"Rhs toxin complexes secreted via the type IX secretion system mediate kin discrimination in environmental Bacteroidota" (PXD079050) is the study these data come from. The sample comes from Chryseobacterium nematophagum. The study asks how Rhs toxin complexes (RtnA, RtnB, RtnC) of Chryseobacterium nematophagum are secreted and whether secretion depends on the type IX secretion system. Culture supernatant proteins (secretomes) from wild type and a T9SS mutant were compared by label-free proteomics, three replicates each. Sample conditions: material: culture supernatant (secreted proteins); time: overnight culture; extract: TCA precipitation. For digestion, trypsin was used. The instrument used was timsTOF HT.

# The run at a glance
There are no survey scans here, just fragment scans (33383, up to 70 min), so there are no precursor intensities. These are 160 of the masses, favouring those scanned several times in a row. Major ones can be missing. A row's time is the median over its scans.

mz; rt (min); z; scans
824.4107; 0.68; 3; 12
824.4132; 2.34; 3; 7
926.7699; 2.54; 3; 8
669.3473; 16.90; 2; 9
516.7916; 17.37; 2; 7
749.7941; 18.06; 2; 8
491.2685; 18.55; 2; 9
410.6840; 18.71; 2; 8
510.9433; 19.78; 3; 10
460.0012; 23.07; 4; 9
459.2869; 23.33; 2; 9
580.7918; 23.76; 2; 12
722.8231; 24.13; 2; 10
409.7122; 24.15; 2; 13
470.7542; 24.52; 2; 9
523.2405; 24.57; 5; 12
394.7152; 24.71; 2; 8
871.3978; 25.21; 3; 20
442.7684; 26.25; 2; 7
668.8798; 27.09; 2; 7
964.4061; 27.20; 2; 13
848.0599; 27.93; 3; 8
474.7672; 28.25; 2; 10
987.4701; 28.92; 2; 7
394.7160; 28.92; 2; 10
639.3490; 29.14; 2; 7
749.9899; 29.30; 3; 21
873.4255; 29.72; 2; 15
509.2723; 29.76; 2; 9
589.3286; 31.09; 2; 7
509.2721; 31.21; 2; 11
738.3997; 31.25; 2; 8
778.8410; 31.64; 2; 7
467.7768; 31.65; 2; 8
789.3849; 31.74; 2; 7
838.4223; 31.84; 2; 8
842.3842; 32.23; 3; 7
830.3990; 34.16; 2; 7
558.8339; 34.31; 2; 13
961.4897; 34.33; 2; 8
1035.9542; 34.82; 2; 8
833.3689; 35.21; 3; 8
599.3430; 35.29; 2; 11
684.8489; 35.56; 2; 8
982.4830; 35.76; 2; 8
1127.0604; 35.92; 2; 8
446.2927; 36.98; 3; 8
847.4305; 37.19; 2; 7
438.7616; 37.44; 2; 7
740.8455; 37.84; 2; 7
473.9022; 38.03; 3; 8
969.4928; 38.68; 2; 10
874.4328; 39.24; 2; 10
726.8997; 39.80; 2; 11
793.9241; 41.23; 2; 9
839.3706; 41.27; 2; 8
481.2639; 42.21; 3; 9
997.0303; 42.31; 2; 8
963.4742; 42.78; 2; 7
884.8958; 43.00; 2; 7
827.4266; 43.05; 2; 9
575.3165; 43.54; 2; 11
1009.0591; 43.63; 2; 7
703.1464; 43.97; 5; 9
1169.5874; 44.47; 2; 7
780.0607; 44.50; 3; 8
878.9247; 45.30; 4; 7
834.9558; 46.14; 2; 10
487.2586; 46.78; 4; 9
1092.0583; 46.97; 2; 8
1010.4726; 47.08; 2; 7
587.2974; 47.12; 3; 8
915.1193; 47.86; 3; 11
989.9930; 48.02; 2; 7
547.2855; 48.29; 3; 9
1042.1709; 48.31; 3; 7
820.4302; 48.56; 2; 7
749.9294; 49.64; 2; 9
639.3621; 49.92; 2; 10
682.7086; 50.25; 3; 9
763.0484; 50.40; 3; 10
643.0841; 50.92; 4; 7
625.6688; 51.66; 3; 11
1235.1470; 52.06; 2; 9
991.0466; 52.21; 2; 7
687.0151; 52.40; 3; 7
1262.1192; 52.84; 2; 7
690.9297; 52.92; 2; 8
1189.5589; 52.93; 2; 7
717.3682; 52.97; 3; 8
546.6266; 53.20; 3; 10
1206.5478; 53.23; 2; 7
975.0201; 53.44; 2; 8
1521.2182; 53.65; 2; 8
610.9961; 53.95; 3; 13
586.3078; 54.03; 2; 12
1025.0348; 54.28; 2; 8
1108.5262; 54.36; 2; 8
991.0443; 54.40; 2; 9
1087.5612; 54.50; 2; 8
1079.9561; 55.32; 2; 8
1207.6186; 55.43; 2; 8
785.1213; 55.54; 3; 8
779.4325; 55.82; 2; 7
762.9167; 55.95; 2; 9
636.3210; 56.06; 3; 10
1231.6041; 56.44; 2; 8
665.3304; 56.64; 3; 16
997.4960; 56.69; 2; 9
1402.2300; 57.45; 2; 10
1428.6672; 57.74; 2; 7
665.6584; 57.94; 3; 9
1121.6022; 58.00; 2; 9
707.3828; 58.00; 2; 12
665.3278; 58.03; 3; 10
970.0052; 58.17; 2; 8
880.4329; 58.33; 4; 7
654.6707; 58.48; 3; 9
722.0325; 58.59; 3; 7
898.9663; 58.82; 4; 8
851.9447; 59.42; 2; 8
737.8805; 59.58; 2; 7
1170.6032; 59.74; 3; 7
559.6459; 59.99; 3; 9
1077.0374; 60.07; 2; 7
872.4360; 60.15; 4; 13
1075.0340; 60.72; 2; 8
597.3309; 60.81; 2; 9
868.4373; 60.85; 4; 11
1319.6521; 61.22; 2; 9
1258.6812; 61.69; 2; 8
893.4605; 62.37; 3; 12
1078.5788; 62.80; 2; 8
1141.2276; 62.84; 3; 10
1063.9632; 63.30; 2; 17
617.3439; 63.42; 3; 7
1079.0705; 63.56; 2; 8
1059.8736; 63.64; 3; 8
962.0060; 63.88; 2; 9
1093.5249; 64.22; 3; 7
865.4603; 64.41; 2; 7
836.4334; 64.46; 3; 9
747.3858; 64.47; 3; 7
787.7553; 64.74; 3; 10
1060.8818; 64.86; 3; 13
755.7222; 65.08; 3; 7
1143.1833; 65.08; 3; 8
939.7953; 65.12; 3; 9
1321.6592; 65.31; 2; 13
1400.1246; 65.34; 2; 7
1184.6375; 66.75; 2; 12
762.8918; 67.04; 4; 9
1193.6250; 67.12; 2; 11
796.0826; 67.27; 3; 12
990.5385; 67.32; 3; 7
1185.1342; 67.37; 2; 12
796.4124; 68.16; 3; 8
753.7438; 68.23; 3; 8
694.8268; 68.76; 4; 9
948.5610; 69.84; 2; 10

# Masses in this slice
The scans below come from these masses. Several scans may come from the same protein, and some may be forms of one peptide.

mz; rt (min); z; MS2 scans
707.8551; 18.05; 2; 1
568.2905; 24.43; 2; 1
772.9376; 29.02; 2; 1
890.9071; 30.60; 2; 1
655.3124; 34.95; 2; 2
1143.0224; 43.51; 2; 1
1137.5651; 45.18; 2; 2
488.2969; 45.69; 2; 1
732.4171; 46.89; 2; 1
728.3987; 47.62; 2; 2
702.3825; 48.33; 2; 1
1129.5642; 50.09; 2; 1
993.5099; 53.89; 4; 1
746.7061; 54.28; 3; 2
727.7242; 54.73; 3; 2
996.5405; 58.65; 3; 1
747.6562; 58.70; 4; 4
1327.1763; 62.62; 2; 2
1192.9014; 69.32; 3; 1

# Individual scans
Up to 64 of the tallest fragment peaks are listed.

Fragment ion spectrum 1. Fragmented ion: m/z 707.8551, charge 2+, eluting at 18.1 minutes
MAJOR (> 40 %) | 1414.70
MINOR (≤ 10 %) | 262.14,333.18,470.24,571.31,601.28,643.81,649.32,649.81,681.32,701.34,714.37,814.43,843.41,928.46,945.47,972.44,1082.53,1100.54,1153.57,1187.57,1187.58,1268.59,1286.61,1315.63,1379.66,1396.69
Best match: VQSKEELMHADK (secure)
Source protein: Ferritin (D1631_01025, A0A3M7LD18)
Explained peaks: 262.14: y2, 333.18: y3, 470.24: y4, 601.28: y5, 714.37: y6, 843.41: y7, 972.44: y8, 1100.54: y9, 1187.57: y10, 1315.63: y11, 701.34: b6, 814.43: b7, 945.47: b8, 1082.53: b9, 1153.57: b10, 1268.59: b11, 649.32: y11-H2O++, 649.81: y11-NH3++, 928.46: b8-NH3, 1414.70: prec

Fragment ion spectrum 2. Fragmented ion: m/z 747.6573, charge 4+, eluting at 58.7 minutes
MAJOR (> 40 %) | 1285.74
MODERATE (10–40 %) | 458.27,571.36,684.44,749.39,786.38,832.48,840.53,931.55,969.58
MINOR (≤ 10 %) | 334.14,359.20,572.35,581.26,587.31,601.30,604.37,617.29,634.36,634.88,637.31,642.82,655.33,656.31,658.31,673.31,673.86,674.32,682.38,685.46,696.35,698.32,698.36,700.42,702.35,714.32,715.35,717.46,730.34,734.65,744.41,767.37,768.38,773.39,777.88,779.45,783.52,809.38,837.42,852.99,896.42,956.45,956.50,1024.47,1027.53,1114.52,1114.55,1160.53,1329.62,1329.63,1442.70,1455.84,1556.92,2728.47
Best match: FLSQPFHVAEQFTGIPGSLVDIKDTIK (probable)
Source protein: ATP synthase subunit beta (atpD, A0A3M7L8I3)
Explained peaks: 604.37: y5, 717.46: y6, 832.48: y7, 931.55: y8, 1285.74: y12, 1455.84: y14, 1556.92: y15, 956.50: b8, 1027.53: b9, 642.82: b11++, 458.27: y4-H2O, 700.42: y6-NH3, 634.36: y12-H2O++, 702.35: b6-H2O, 786.38: b14-H2O++

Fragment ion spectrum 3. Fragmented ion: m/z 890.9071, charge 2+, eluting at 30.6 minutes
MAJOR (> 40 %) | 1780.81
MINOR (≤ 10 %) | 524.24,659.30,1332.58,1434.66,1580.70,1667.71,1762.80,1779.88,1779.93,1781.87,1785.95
Best match: ISFTSEADRDYYEGK (probable)
Source protein: Stress-response A/B barrel domain-containing protein (D1632_17055, A0A3M7L738)
Explained peaks: 659.30: y5, 1332.58: y11, 1580.70: y13, 1667.71: y14, 1780.81: prec

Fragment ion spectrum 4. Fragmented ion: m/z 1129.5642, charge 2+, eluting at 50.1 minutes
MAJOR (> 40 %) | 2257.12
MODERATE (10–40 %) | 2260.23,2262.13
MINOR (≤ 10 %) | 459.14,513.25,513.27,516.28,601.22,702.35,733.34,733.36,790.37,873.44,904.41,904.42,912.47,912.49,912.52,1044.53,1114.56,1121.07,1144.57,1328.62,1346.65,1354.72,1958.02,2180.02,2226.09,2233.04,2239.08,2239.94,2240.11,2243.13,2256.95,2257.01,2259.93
Best match: GQDVIGYGNPITMPIGEAVNGR (probable)
Source protein: ATP synthase subunit beta (atpD, A0A3M7L8I3)
Explained peaks: 516.28: y5, 702.35: y7, 912.49: y9, 1144.57: y11, 1354.72: y13, 873.44: y17++, 1958.02: y19, 513.27: b5, 733.36: b7, 790.37: b8, 904.42: b9, 1114.56: b11, 1346.65: b13, 1328.62: b13-H2O, 1121.07: prec-NH3++

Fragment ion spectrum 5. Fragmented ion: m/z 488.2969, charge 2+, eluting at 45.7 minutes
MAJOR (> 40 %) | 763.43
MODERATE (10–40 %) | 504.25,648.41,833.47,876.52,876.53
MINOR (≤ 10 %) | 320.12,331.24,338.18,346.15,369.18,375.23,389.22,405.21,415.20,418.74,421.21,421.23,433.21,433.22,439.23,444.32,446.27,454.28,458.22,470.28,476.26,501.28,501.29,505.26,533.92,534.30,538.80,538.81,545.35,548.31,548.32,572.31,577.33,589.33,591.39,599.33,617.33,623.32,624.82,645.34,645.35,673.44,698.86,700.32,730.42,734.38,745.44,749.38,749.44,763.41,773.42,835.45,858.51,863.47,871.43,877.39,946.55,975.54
Best match: VIDGFLALK (secure)
Source protein: Stress-response A/B barrel domain-containing protein (D1632_17055, A0A3M7L738)
Explained peaks: 331.24: y3, 444.32: y4, 591.39: y5, 648.41: y6, 763.43: y7, 876.52: y8, 645.35: b6, 858.51: y8-H2O, 320.12: DGF internal, 389.22: GFLA internal, 433.21: IDGF internal
Probably mixed in: SLHTLFGDELC[Carbamidomethyl]KVASLR, charge 4, m/z 487.26; its peaks: 338.18: b3, 375.23: y3, 446.27: y4, 673.44: y6, 833.47: y7, 871.43: b8, 946.55: y8

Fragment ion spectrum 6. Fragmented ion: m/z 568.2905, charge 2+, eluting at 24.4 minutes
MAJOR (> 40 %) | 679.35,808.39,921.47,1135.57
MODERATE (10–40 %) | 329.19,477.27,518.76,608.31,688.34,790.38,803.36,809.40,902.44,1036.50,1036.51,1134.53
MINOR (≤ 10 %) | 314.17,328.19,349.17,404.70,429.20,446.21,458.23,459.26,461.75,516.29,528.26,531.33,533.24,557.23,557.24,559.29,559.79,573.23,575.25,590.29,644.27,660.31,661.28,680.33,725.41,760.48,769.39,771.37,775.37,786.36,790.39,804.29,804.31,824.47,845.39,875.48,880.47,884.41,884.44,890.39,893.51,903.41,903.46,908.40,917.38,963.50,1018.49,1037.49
Best match: VDLEAMKDSK (secure)
Source protein: ATP synthase subunit beta (atpD, A0A3M7L8I3)
Explained peaks: 349.17: y3, 477.27: y4, 608.31: y5, 679.35: y6, 808.39: y7, 404.70: y7++, 921.47: y8, 1036.50: y9, 518.76: y9++, 328.19: b3, 528.26: b5, 902.44: b8, 459.26: y4-H2O, 590.29: y5-H2O, 790.38: y7-H2O, 903.46: y8-H2O, 1018.49: y9-H2O, 769.39: b7-H2O, 884.41: b8-H2O, 559.29: prec-H2O++, 1135.57: prec, 429.20: DLEA internal, 446.21: AMKD internal

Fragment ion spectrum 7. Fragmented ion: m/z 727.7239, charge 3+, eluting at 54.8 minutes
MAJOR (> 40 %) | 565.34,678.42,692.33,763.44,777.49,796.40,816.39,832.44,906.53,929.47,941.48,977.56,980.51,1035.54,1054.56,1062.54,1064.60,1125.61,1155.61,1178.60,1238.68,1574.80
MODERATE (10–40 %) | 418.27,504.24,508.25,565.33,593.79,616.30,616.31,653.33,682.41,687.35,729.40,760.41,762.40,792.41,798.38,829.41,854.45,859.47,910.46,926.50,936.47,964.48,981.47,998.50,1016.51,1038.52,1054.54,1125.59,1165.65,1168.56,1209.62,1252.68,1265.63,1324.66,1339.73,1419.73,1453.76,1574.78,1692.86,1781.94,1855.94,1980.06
Best match: EAPKFDQLSTSAEVLFTGIK (secure)
Source protein: ATP synthase subunit beta (atpD, A0A3M7L8I3)
Explained peaks: 418.27: y4, 565.34: y5, 678.42: y6, 777.49: y7, 906.53: y8, 977.56: y9, 1064.60: y10, 1165.65: y11, 1252.68: y12, 816.39: b7, 929.47: b8, 1016.51: b9, 798.38: b7-H2O, 998.50: b9-H2O, 593.79: b11-H2O++, 504.24: FDQL internal, 616.31: PKFDQ internal, 729.40: PKFDQL internal
Probably mixed in: DALTQYKLEFNL, charge 2, m/z 727.88; its peaks: 692.33: b6, 763.44: y6, 926.50: y7, 1054.56: y8, 1062.54: b9, 1155.61: y9, 1209.62: b10, 1339.73: y11

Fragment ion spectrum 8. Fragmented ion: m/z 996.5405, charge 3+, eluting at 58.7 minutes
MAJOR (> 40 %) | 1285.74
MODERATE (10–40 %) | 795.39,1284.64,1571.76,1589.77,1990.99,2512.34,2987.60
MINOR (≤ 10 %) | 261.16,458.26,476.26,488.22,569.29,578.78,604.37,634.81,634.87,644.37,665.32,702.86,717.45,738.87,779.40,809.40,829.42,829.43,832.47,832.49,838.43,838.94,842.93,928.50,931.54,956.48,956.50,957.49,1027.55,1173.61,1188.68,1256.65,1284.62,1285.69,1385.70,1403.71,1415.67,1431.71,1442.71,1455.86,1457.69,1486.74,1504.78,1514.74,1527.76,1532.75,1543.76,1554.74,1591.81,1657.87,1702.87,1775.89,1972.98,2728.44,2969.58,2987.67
Same neutral mass as scan 2, at another charge and at about the same time. Shared peaks include scan 2's b8, b9, y5, y6, y7, y8, y12 and y14.
Best match: FLSQPFHVAEQFTGIPGSLVDIKDTIK (secure)
Source protein: ATP synthase subunit beta (atpD, A0A3M7L8I3)
Explained peaks: 604.37: y5, 717.45: y6, 832.47: y7, 931.54: y8, 1188.68: y11, 1285.74: y12, 1455.86: y14, 261.16: b2, 476.26: b4, 956.50: b8, 1027.55: b9, 578.78: b10++, 1284.64: b11, 1431.71: b12, 1532.75: b13, 1589.77: b14, 795.39: b14++, 1702.87: b15, 2512.34: b23, 1256.65: b23++, 2728.44: b25, 458.26: y4-H2O, 1514.74: b13-H2O, 1571.76: b14-H2O, 842.93: b15-H2O++, 928.50: a8, 1403.71: a12, 2987.60: prec

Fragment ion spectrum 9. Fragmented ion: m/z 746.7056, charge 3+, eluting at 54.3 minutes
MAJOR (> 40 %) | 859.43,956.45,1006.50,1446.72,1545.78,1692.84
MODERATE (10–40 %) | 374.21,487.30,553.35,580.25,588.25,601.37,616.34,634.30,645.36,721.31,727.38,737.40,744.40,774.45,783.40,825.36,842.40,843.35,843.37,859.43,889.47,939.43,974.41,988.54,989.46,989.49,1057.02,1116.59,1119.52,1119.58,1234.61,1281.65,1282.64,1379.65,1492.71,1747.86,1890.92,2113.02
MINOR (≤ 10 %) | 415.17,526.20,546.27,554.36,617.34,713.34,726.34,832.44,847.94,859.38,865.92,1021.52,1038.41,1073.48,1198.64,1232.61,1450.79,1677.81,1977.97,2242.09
Best match: MVNENPSALYLFDQELAQR (secure)
Source protein: Ferritin (D1631_01025, A0A3M7LD18)
Explained peaks: 374.21: y3, 487.30: y4, 616.34: y5, 744.40: y6, 859.43: y7, 1006.50: y8, 1119.58: y9, 1282.64: y10, 588.25: b5, 843.37: b8, 956.45: b9, 1119.52: b10, 727.38: y6-NH3, 842.40: y7-NH3, 989.46: y8-NH3, 1747.86: y15-NH3, 825.36: b8-H2O, 939.43: b9-NH3, 645.36: PSALYL internal

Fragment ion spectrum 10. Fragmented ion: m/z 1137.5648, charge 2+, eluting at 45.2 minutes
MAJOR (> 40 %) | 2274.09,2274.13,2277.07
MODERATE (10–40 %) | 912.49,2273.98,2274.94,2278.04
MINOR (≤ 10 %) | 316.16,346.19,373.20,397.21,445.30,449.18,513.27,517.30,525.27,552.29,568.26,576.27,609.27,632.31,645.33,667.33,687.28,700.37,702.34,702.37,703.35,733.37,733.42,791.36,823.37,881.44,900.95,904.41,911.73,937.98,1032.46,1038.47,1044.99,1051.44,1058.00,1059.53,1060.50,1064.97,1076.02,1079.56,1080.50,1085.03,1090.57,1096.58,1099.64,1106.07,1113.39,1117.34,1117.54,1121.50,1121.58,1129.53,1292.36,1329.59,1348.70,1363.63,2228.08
Relative to scan 4, the neutral mass is about 16.00 Da heavier. The peaks in common include that scan's b5, b7, b9, y7 and y9. Moved by the same mass, divided by the ion's charge: scan 4's y17++ to 881.44.
Best match: GQDVIGYGNPITM[Oxidation]PIGEAVNGR (probable)
Source protein: ATP synthase subunit beta (atpD, A0A3M7L8I3)
Explained peaks: 346.19: y3, 645.33: y6, 702.37: y7, 912.49: y9, 1059.53: y10, 881.44: y17++, 937.98: y18++, 513.27: b5, 733.37: b7, 904.41: b9, 1096.58: y11-CH4SO, 552.29: b6-H2O, 2274.13: prec

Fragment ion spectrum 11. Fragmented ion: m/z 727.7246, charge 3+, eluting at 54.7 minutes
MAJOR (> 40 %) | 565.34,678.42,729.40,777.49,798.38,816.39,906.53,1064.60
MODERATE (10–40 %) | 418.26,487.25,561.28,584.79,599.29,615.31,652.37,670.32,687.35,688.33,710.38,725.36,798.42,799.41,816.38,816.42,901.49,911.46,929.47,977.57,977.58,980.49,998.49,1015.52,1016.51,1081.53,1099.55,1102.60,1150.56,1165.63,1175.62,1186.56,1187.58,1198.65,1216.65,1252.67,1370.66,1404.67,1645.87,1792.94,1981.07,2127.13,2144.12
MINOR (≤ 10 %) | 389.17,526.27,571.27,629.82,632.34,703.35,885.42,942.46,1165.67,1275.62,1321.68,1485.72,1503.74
The same precursor as scan 7 and at about the same time. Recurring here: scan 7's y5, y6, y7, y8, y9, y10, y11 and y12.
Best match: EAPKFDQLSTSAEVLFTGIK (secure)
Source protein: ATP synthase subunit beta (atpD, A0A3M7L8I3)
Explained peaks: 418.26: y4, 565.34: y5, 678.42: y6, 777.49: y7, 906.53: y8, 977.57: y9, 1064.60: y10, 1165.63: y11, 1252.67: y12, 1981.07: y18, 688.33: b6, 816.39: b7, 929.47: b8, 1016.51: b9, 1275.62: b12, 1404.67: b13, 1503.74: b14, 670.32: b6-H2O, 798.38: b7-H2O, 911.46: b8-H2O, 998.49: b9-H2O, 1099.55: b10-H2O, 1186.56: b11-H2O, 1485.72: b14-H2O, 389.17: TSAE internal, 729.40: PKFDQL internal

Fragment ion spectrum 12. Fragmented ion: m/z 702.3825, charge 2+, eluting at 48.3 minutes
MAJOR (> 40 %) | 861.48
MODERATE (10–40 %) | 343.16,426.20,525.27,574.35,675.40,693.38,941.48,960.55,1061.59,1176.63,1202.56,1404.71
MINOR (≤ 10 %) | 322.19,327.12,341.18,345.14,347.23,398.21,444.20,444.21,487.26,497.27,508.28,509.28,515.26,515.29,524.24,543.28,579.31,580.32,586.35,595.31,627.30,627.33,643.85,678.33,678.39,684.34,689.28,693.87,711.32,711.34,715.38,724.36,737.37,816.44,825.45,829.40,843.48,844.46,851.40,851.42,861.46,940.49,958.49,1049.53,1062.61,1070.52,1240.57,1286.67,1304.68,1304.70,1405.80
Best match: VGADTVWTNLISK (secure)
Source protein: DUF4197 domain-containing protein (D1632_13285, A0A3M7L975)
Explained peaks: 347.23: y3, 574.35: y5, 675.40: y6, 861.48: y7, 960.55: y8, 1061.59: y9, 1176.63: y10, 1304.68: y12, 343.16: b4, 444.21: b5, 543.28: b6, 843.48: y7-H2O, 844.46: y7-NH3, 1286.67: y12-H2O, 426.20: b5-H2O, 525.27: b6-H2O, 711.34: b7-H2O, 693.38: prec-H2O++, 693.87: prec-NH3++, 345.14: GADT internal, 515.26: WTNL internal

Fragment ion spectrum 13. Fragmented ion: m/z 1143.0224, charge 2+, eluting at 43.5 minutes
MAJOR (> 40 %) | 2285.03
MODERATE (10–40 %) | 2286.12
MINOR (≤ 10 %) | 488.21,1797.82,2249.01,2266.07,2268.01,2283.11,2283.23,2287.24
Best match: SSQNAPGTFDAMHDAYINFAK (uncertain)
Source protein: Stress-response A/B barrel domain-containing protein (D1632_17055, A0A3M7L738), if the peptide is right
Explained peaks: 1797.82: y16, 488.21: b5, 2285.03: prec

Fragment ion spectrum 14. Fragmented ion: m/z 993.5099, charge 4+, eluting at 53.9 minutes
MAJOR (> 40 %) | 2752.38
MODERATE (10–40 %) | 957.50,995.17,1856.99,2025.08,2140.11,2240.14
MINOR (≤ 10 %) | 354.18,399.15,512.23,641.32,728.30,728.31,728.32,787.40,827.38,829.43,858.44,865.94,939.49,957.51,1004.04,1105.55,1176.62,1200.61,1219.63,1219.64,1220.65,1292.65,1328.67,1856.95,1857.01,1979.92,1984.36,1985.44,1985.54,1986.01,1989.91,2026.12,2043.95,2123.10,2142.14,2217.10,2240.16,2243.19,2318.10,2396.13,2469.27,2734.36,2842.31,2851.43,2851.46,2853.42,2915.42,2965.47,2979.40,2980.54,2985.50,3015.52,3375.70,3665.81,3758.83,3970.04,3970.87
Best match: NGSITSVQAVYVPADDLTDPAPATTFAHLDATTVLDRK (probable)
Source protein: ATP synthase subunit beta (atpD, A0A3M7L8I3)
Explained peaks: 1856.99: y17, 2025.08: y19, 2140.11: y20, 2469.27: y23, 1292.65: y24++, 2752.38: y26, 2851.46: y27, 1200.61: y34+++, 1856.95: y35++, 787.40: b8, 858.44: b9, 957.50: b10, 1219.63: b12, 1004.04: y19-H2O++, 2123.10: y20-NH3, 2734.36: y26-H2O, 354.18: b4-H2O, 641.32: b7-H2O, 939.49: b10-H2O, 1986.01: prec++, 399.15: PADD internal

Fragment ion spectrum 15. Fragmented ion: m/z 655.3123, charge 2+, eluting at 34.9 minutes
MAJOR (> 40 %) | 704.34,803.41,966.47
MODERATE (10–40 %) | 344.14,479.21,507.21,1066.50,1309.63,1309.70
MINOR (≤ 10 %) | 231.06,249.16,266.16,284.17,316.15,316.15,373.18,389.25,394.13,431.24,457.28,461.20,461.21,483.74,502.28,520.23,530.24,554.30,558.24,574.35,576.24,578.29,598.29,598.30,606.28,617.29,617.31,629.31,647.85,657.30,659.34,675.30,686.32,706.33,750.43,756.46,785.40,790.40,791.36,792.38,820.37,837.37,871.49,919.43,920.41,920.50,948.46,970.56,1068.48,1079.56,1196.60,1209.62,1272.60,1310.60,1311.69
Best match: not identified

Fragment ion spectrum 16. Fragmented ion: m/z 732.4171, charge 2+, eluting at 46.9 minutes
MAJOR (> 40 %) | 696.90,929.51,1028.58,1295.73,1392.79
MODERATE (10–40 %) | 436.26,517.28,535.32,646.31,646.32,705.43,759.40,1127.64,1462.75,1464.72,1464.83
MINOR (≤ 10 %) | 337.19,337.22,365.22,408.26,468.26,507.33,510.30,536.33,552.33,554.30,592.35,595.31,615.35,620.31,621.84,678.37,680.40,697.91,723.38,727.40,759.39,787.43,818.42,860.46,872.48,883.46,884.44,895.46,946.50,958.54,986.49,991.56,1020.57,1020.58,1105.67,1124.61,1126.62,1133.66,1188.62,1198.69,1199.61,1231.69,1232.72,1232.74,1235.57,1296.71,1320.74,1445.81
Best match: APPAVVGLIEVENR (secure)
Source protein: Endonuclease (D1632_03210, A0A3M7LHG1)
Explained peaks: 517.28: y4, 646.32: y5, 759.40: y6, 872.48: y7, 929.51: y8, 1028.58: y9, 1127.64: y10, 1198.69: y11, 1295.73: y12, 1392.79: y13, 696.90: y13++, 337.19: b4, 436.26: b5, 535.32: b6, 592.35: b7, 705.43: b8, 408.26: a5, 507.33: a6, 365.22: PPAV internal

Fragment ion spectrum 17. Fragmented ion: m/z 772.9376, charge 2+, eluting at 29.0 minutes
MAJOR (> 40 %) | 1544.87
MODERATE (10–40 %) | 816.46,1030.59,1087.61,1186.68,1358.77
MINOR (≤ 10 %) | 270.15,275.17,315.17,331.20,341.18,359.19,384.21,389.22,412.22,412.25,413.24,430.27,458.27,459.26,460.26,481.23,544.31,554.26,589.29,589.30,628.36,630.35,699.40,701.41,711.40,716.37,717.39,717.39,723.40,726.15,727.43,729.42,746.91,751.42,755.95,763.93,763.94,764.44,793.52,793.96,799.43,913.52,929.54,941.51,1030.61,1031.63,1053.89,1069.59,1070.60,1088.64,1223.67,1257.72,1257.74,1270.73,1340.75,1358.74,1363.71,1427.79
Best match: VSTAVGTIVKEANQK (secure)
Source protein: Uncharacterized protein (D1632_07620, A0A3M7LBR4)
Explained peaks: 275.17: y2, 389.22: y3, 460.26: y4, 589.30: y5, 717.39: y6, 816.46: y7, 929.54: y8, 1030.59: y9, 1087.61: y10, 544.31: y10++, 1186.68: y11, 1257.72: y12, 1358.77: y13, 723.40: y14++, 359.19: b4, 458.27: b5, 729.42: b8, 799.43: y7-NH3, 1069.59: y10-H2O, 1070.60: y10-NH3, 1340.75: y13-H2O, 1427.79: y14-H2O, 270.15: b3-H2O, 341.18: b4-H2O, 711.40: b8-H2O, 331.20: a4, 430.27: a5, 763.93: prec-H2O++, 764.44: prec-NH3++, 1544.87: prec

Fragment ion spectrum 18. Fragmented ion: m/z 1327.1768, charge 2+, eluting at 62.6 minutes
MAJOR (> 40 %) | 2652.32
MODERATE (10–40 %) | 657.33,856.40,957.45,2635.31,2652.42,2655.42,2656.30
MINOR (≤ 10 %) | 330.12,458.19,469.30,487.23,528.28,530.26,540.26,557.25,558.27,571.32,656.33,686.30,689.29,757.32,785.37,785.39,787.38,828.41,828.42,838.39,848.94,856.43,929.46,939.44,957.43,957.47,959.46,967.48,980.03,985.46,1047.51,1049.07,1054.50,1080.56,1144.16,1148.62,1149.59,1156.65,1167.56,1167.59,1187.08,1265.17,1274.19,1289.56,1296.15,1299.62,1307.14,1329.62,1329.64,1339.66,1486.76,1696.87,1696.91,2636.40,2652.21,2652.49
Best match: AAEDAVVEATPIFTSAITSMTITDAK (probable)
Source protein: DUF4197 domain-containing protein (D1632_13285, A0A3M7L975)
Explained peaks: 967.48: y9, 1080.56: y10, 1339.66: y13, 1486.76: y14, 1696.87: y16, 848.94: y16++, 458.19: b5, 557.25: b6, 656.33: b7, 785.37: b8, 856.40: b9, 957.45: b10, 1054.50: b11, 1167.59: b12, 838.39: b9-H2O, 939.44: b10-H2O, 1149.59: b12-H2O, 828.41: a9, 929.46: a10

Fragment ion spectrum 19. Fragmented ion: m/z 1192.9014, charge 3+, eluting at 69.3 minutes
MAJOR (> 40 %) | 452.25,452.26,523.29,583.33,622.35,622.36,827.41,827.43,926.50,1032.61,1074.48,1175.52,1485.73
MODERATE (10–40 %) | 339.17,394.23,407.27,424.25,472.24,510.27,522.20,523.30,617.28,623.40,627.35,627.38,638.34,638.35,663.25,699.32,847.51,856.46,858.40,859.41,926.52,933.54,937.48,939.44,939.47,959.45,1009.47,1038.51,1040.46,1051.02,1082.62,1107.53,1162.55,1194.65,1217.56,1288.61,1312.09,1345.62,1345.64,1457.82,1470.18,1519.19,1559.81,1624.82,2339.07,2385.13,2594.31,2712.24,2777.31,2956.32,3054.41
Best match: [Gln->pyro-Glu]-QVQLAVDEATSIIFMMNVEEGLTDTDYEIYR (probable)
Source protein: GTPase Der (der, A0A3M7LAY3)
Explained peaks: 858.40: y6, 959.45: y7, 1074.48: y8, 1175.52: y9, 1288.61: y10, 1345.62: y11, 2339.07: y19, 3054.41: y26, 339.17: b3, 452.25: b4, 523.29: b5, 622.36: b6, 1038.51: b10, 1217.56: y20-H2O++, 1312.09: y22-NH3++, 1519.19: y26-NH3++, 1107.53: b11-H2O, 2385.13: b22-NH3, 424.25: a4

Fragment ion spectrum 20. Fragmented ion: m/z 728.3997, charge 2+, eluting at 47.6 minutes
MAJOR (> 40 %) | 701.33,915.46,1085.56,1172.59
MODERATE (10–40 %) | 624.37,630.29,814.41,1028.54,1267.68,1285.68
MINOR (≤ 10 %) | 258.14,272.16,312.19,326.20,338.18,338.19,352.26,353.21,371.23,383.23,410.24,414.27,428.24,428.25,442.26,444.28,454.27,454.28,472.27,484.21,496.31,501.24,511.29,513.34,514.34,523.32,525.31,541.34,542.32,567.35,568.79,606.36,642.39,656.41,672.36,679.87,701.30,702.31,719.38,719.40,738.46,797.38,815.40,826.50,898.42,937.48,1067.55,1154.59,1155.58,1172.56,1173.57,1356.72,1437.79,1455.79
Best match: VALSGLTLAEYYR (secure)
Source protein: ATP synthase subunit beta (atpD, A0A3M7L8I3)
Explained peaks: 338.18: y2, 501.24: y3, 630.29: y4, 701.33: y5, 814.41: y6, 915.46: y7, 1028.54: y8, 1085.56: y9, 1172.59: y10, 1285.68: y11, 1356.72: y12, 371.23: b4, 428.25: b5, 541.34: b6, 642.39: b7, 826.50: b9, 484.21: y3-NH3, 797.38: y6-NH3, 898.42: y7-NH3, 1067.55: y9-H2O, 1154.59: y10-H2O, 1155.58: y10-NH3, 1267.68: y11-H2O, 353.21: b4-H2O, 410.24: b5-H2O, 523.32: b6-H2O, 624.37: b7-H2O, 719.38: prec-H2O++, 1455.79: prec, 258.14: LSG internal, 272.16: ALS internal

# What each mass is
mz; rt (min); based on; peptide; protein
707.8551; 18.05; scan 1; VQSKEELMHADK; Ferritin (A0A3M7LD18)
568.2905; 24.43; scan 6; VDLEAMKDSK; atpD
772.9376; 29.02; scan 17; VSTAVGTIVKEANQK; Uncharacterized protein (A0A3M7LBR4)
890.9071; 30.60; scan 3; ISFTSEADRDYYEGK; Stress-response A/B barrel domain-containing protein (A0A3M7L738)
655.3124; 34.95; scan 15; unassigned; -
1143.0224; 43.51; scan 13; SSQNAPGTFDAMHDAYINFAK (uncertain); Stress-response A/B barrel domain-containing protein (A0A3M7L738), if the peptide is right
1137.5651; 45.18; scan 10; GQDVIGYGNPITM[Oxidation]PIGEAVNGR; atpD
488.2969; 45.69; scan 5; VIDGFLALK; Stress-response A/B barrel domain-containing protein (A0A3M7L738)
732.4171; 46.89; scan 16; APPAVVGLIEVENR; Endonuclease (A0A3M7LHG1)
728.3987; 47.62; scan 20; VALSGLTLAEYYR; atpD
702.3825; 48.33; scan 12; VGADTVWTNLISK; DUF4197 domain-containing protein (A0A3M7L975)
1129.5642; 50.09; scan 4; GQDVIGYGNPITMPIGEAVNGR; atpD
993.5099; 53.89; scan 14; NGSITSVQAVYVPADDLTDPAPATTFAHLDATTVLDRK; atpD
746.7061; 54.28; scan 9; MVNENPSALYLFDQELAQR; Ferritin (A0A3M7LD18)
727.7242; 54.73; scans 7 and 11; EAPKFDQLSTSAEVLFTGIK; atpD
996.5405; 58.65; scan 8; FLSQPFHVAEQFTGIPGSLVDIKDTIK; atpD
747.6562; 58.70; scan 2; FLSQPFHVAEQFTGIPGSLVDIKDTIK; atpD
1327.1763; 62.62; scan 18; AAEDAVVEATPIFTSAITSMTITDAK; DUF4197 domain-containing protein (A0A3M7L975)
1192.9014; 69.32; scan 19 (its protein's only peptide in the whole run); [Gln->pyro-Glu]-QVQLAVDEATSIIFMMNVEEGLTDTDYEIYR; der (rests on one peptide)

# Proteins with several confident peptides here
- Scans 1 and 9: 2 peptides of Ferritin (D1631_01025, A0A3M7LD18). These scans cover residues 45-56 and 143-161 of its 169 residues.
- Scans 2, 4, 6, 7, 8, 10, 11, 14 and 20: 6 peptides of ATP synthase subunit beta (atpD, A0A3M7L8I3). These scans cover residues 71-92, 118-137, 225-234, 252-264, 325-362 and 437-463 of its 502 residues.
- Scans 3 and 5: 2 peptides of Stress-response A/B barrel domain-containing protein (D1632_17055, A0A3M7L738). These scans cover residues 200-208 and 242-256 of its 299 residues. Scan 13 may belong here too.
- Scans 12 and 18: 2 peptides of DUF4197 domain-containing protein (D1632_13285, A0A3M7L975). These scans cover residues 134-159 and 196-208 of its 266 residues.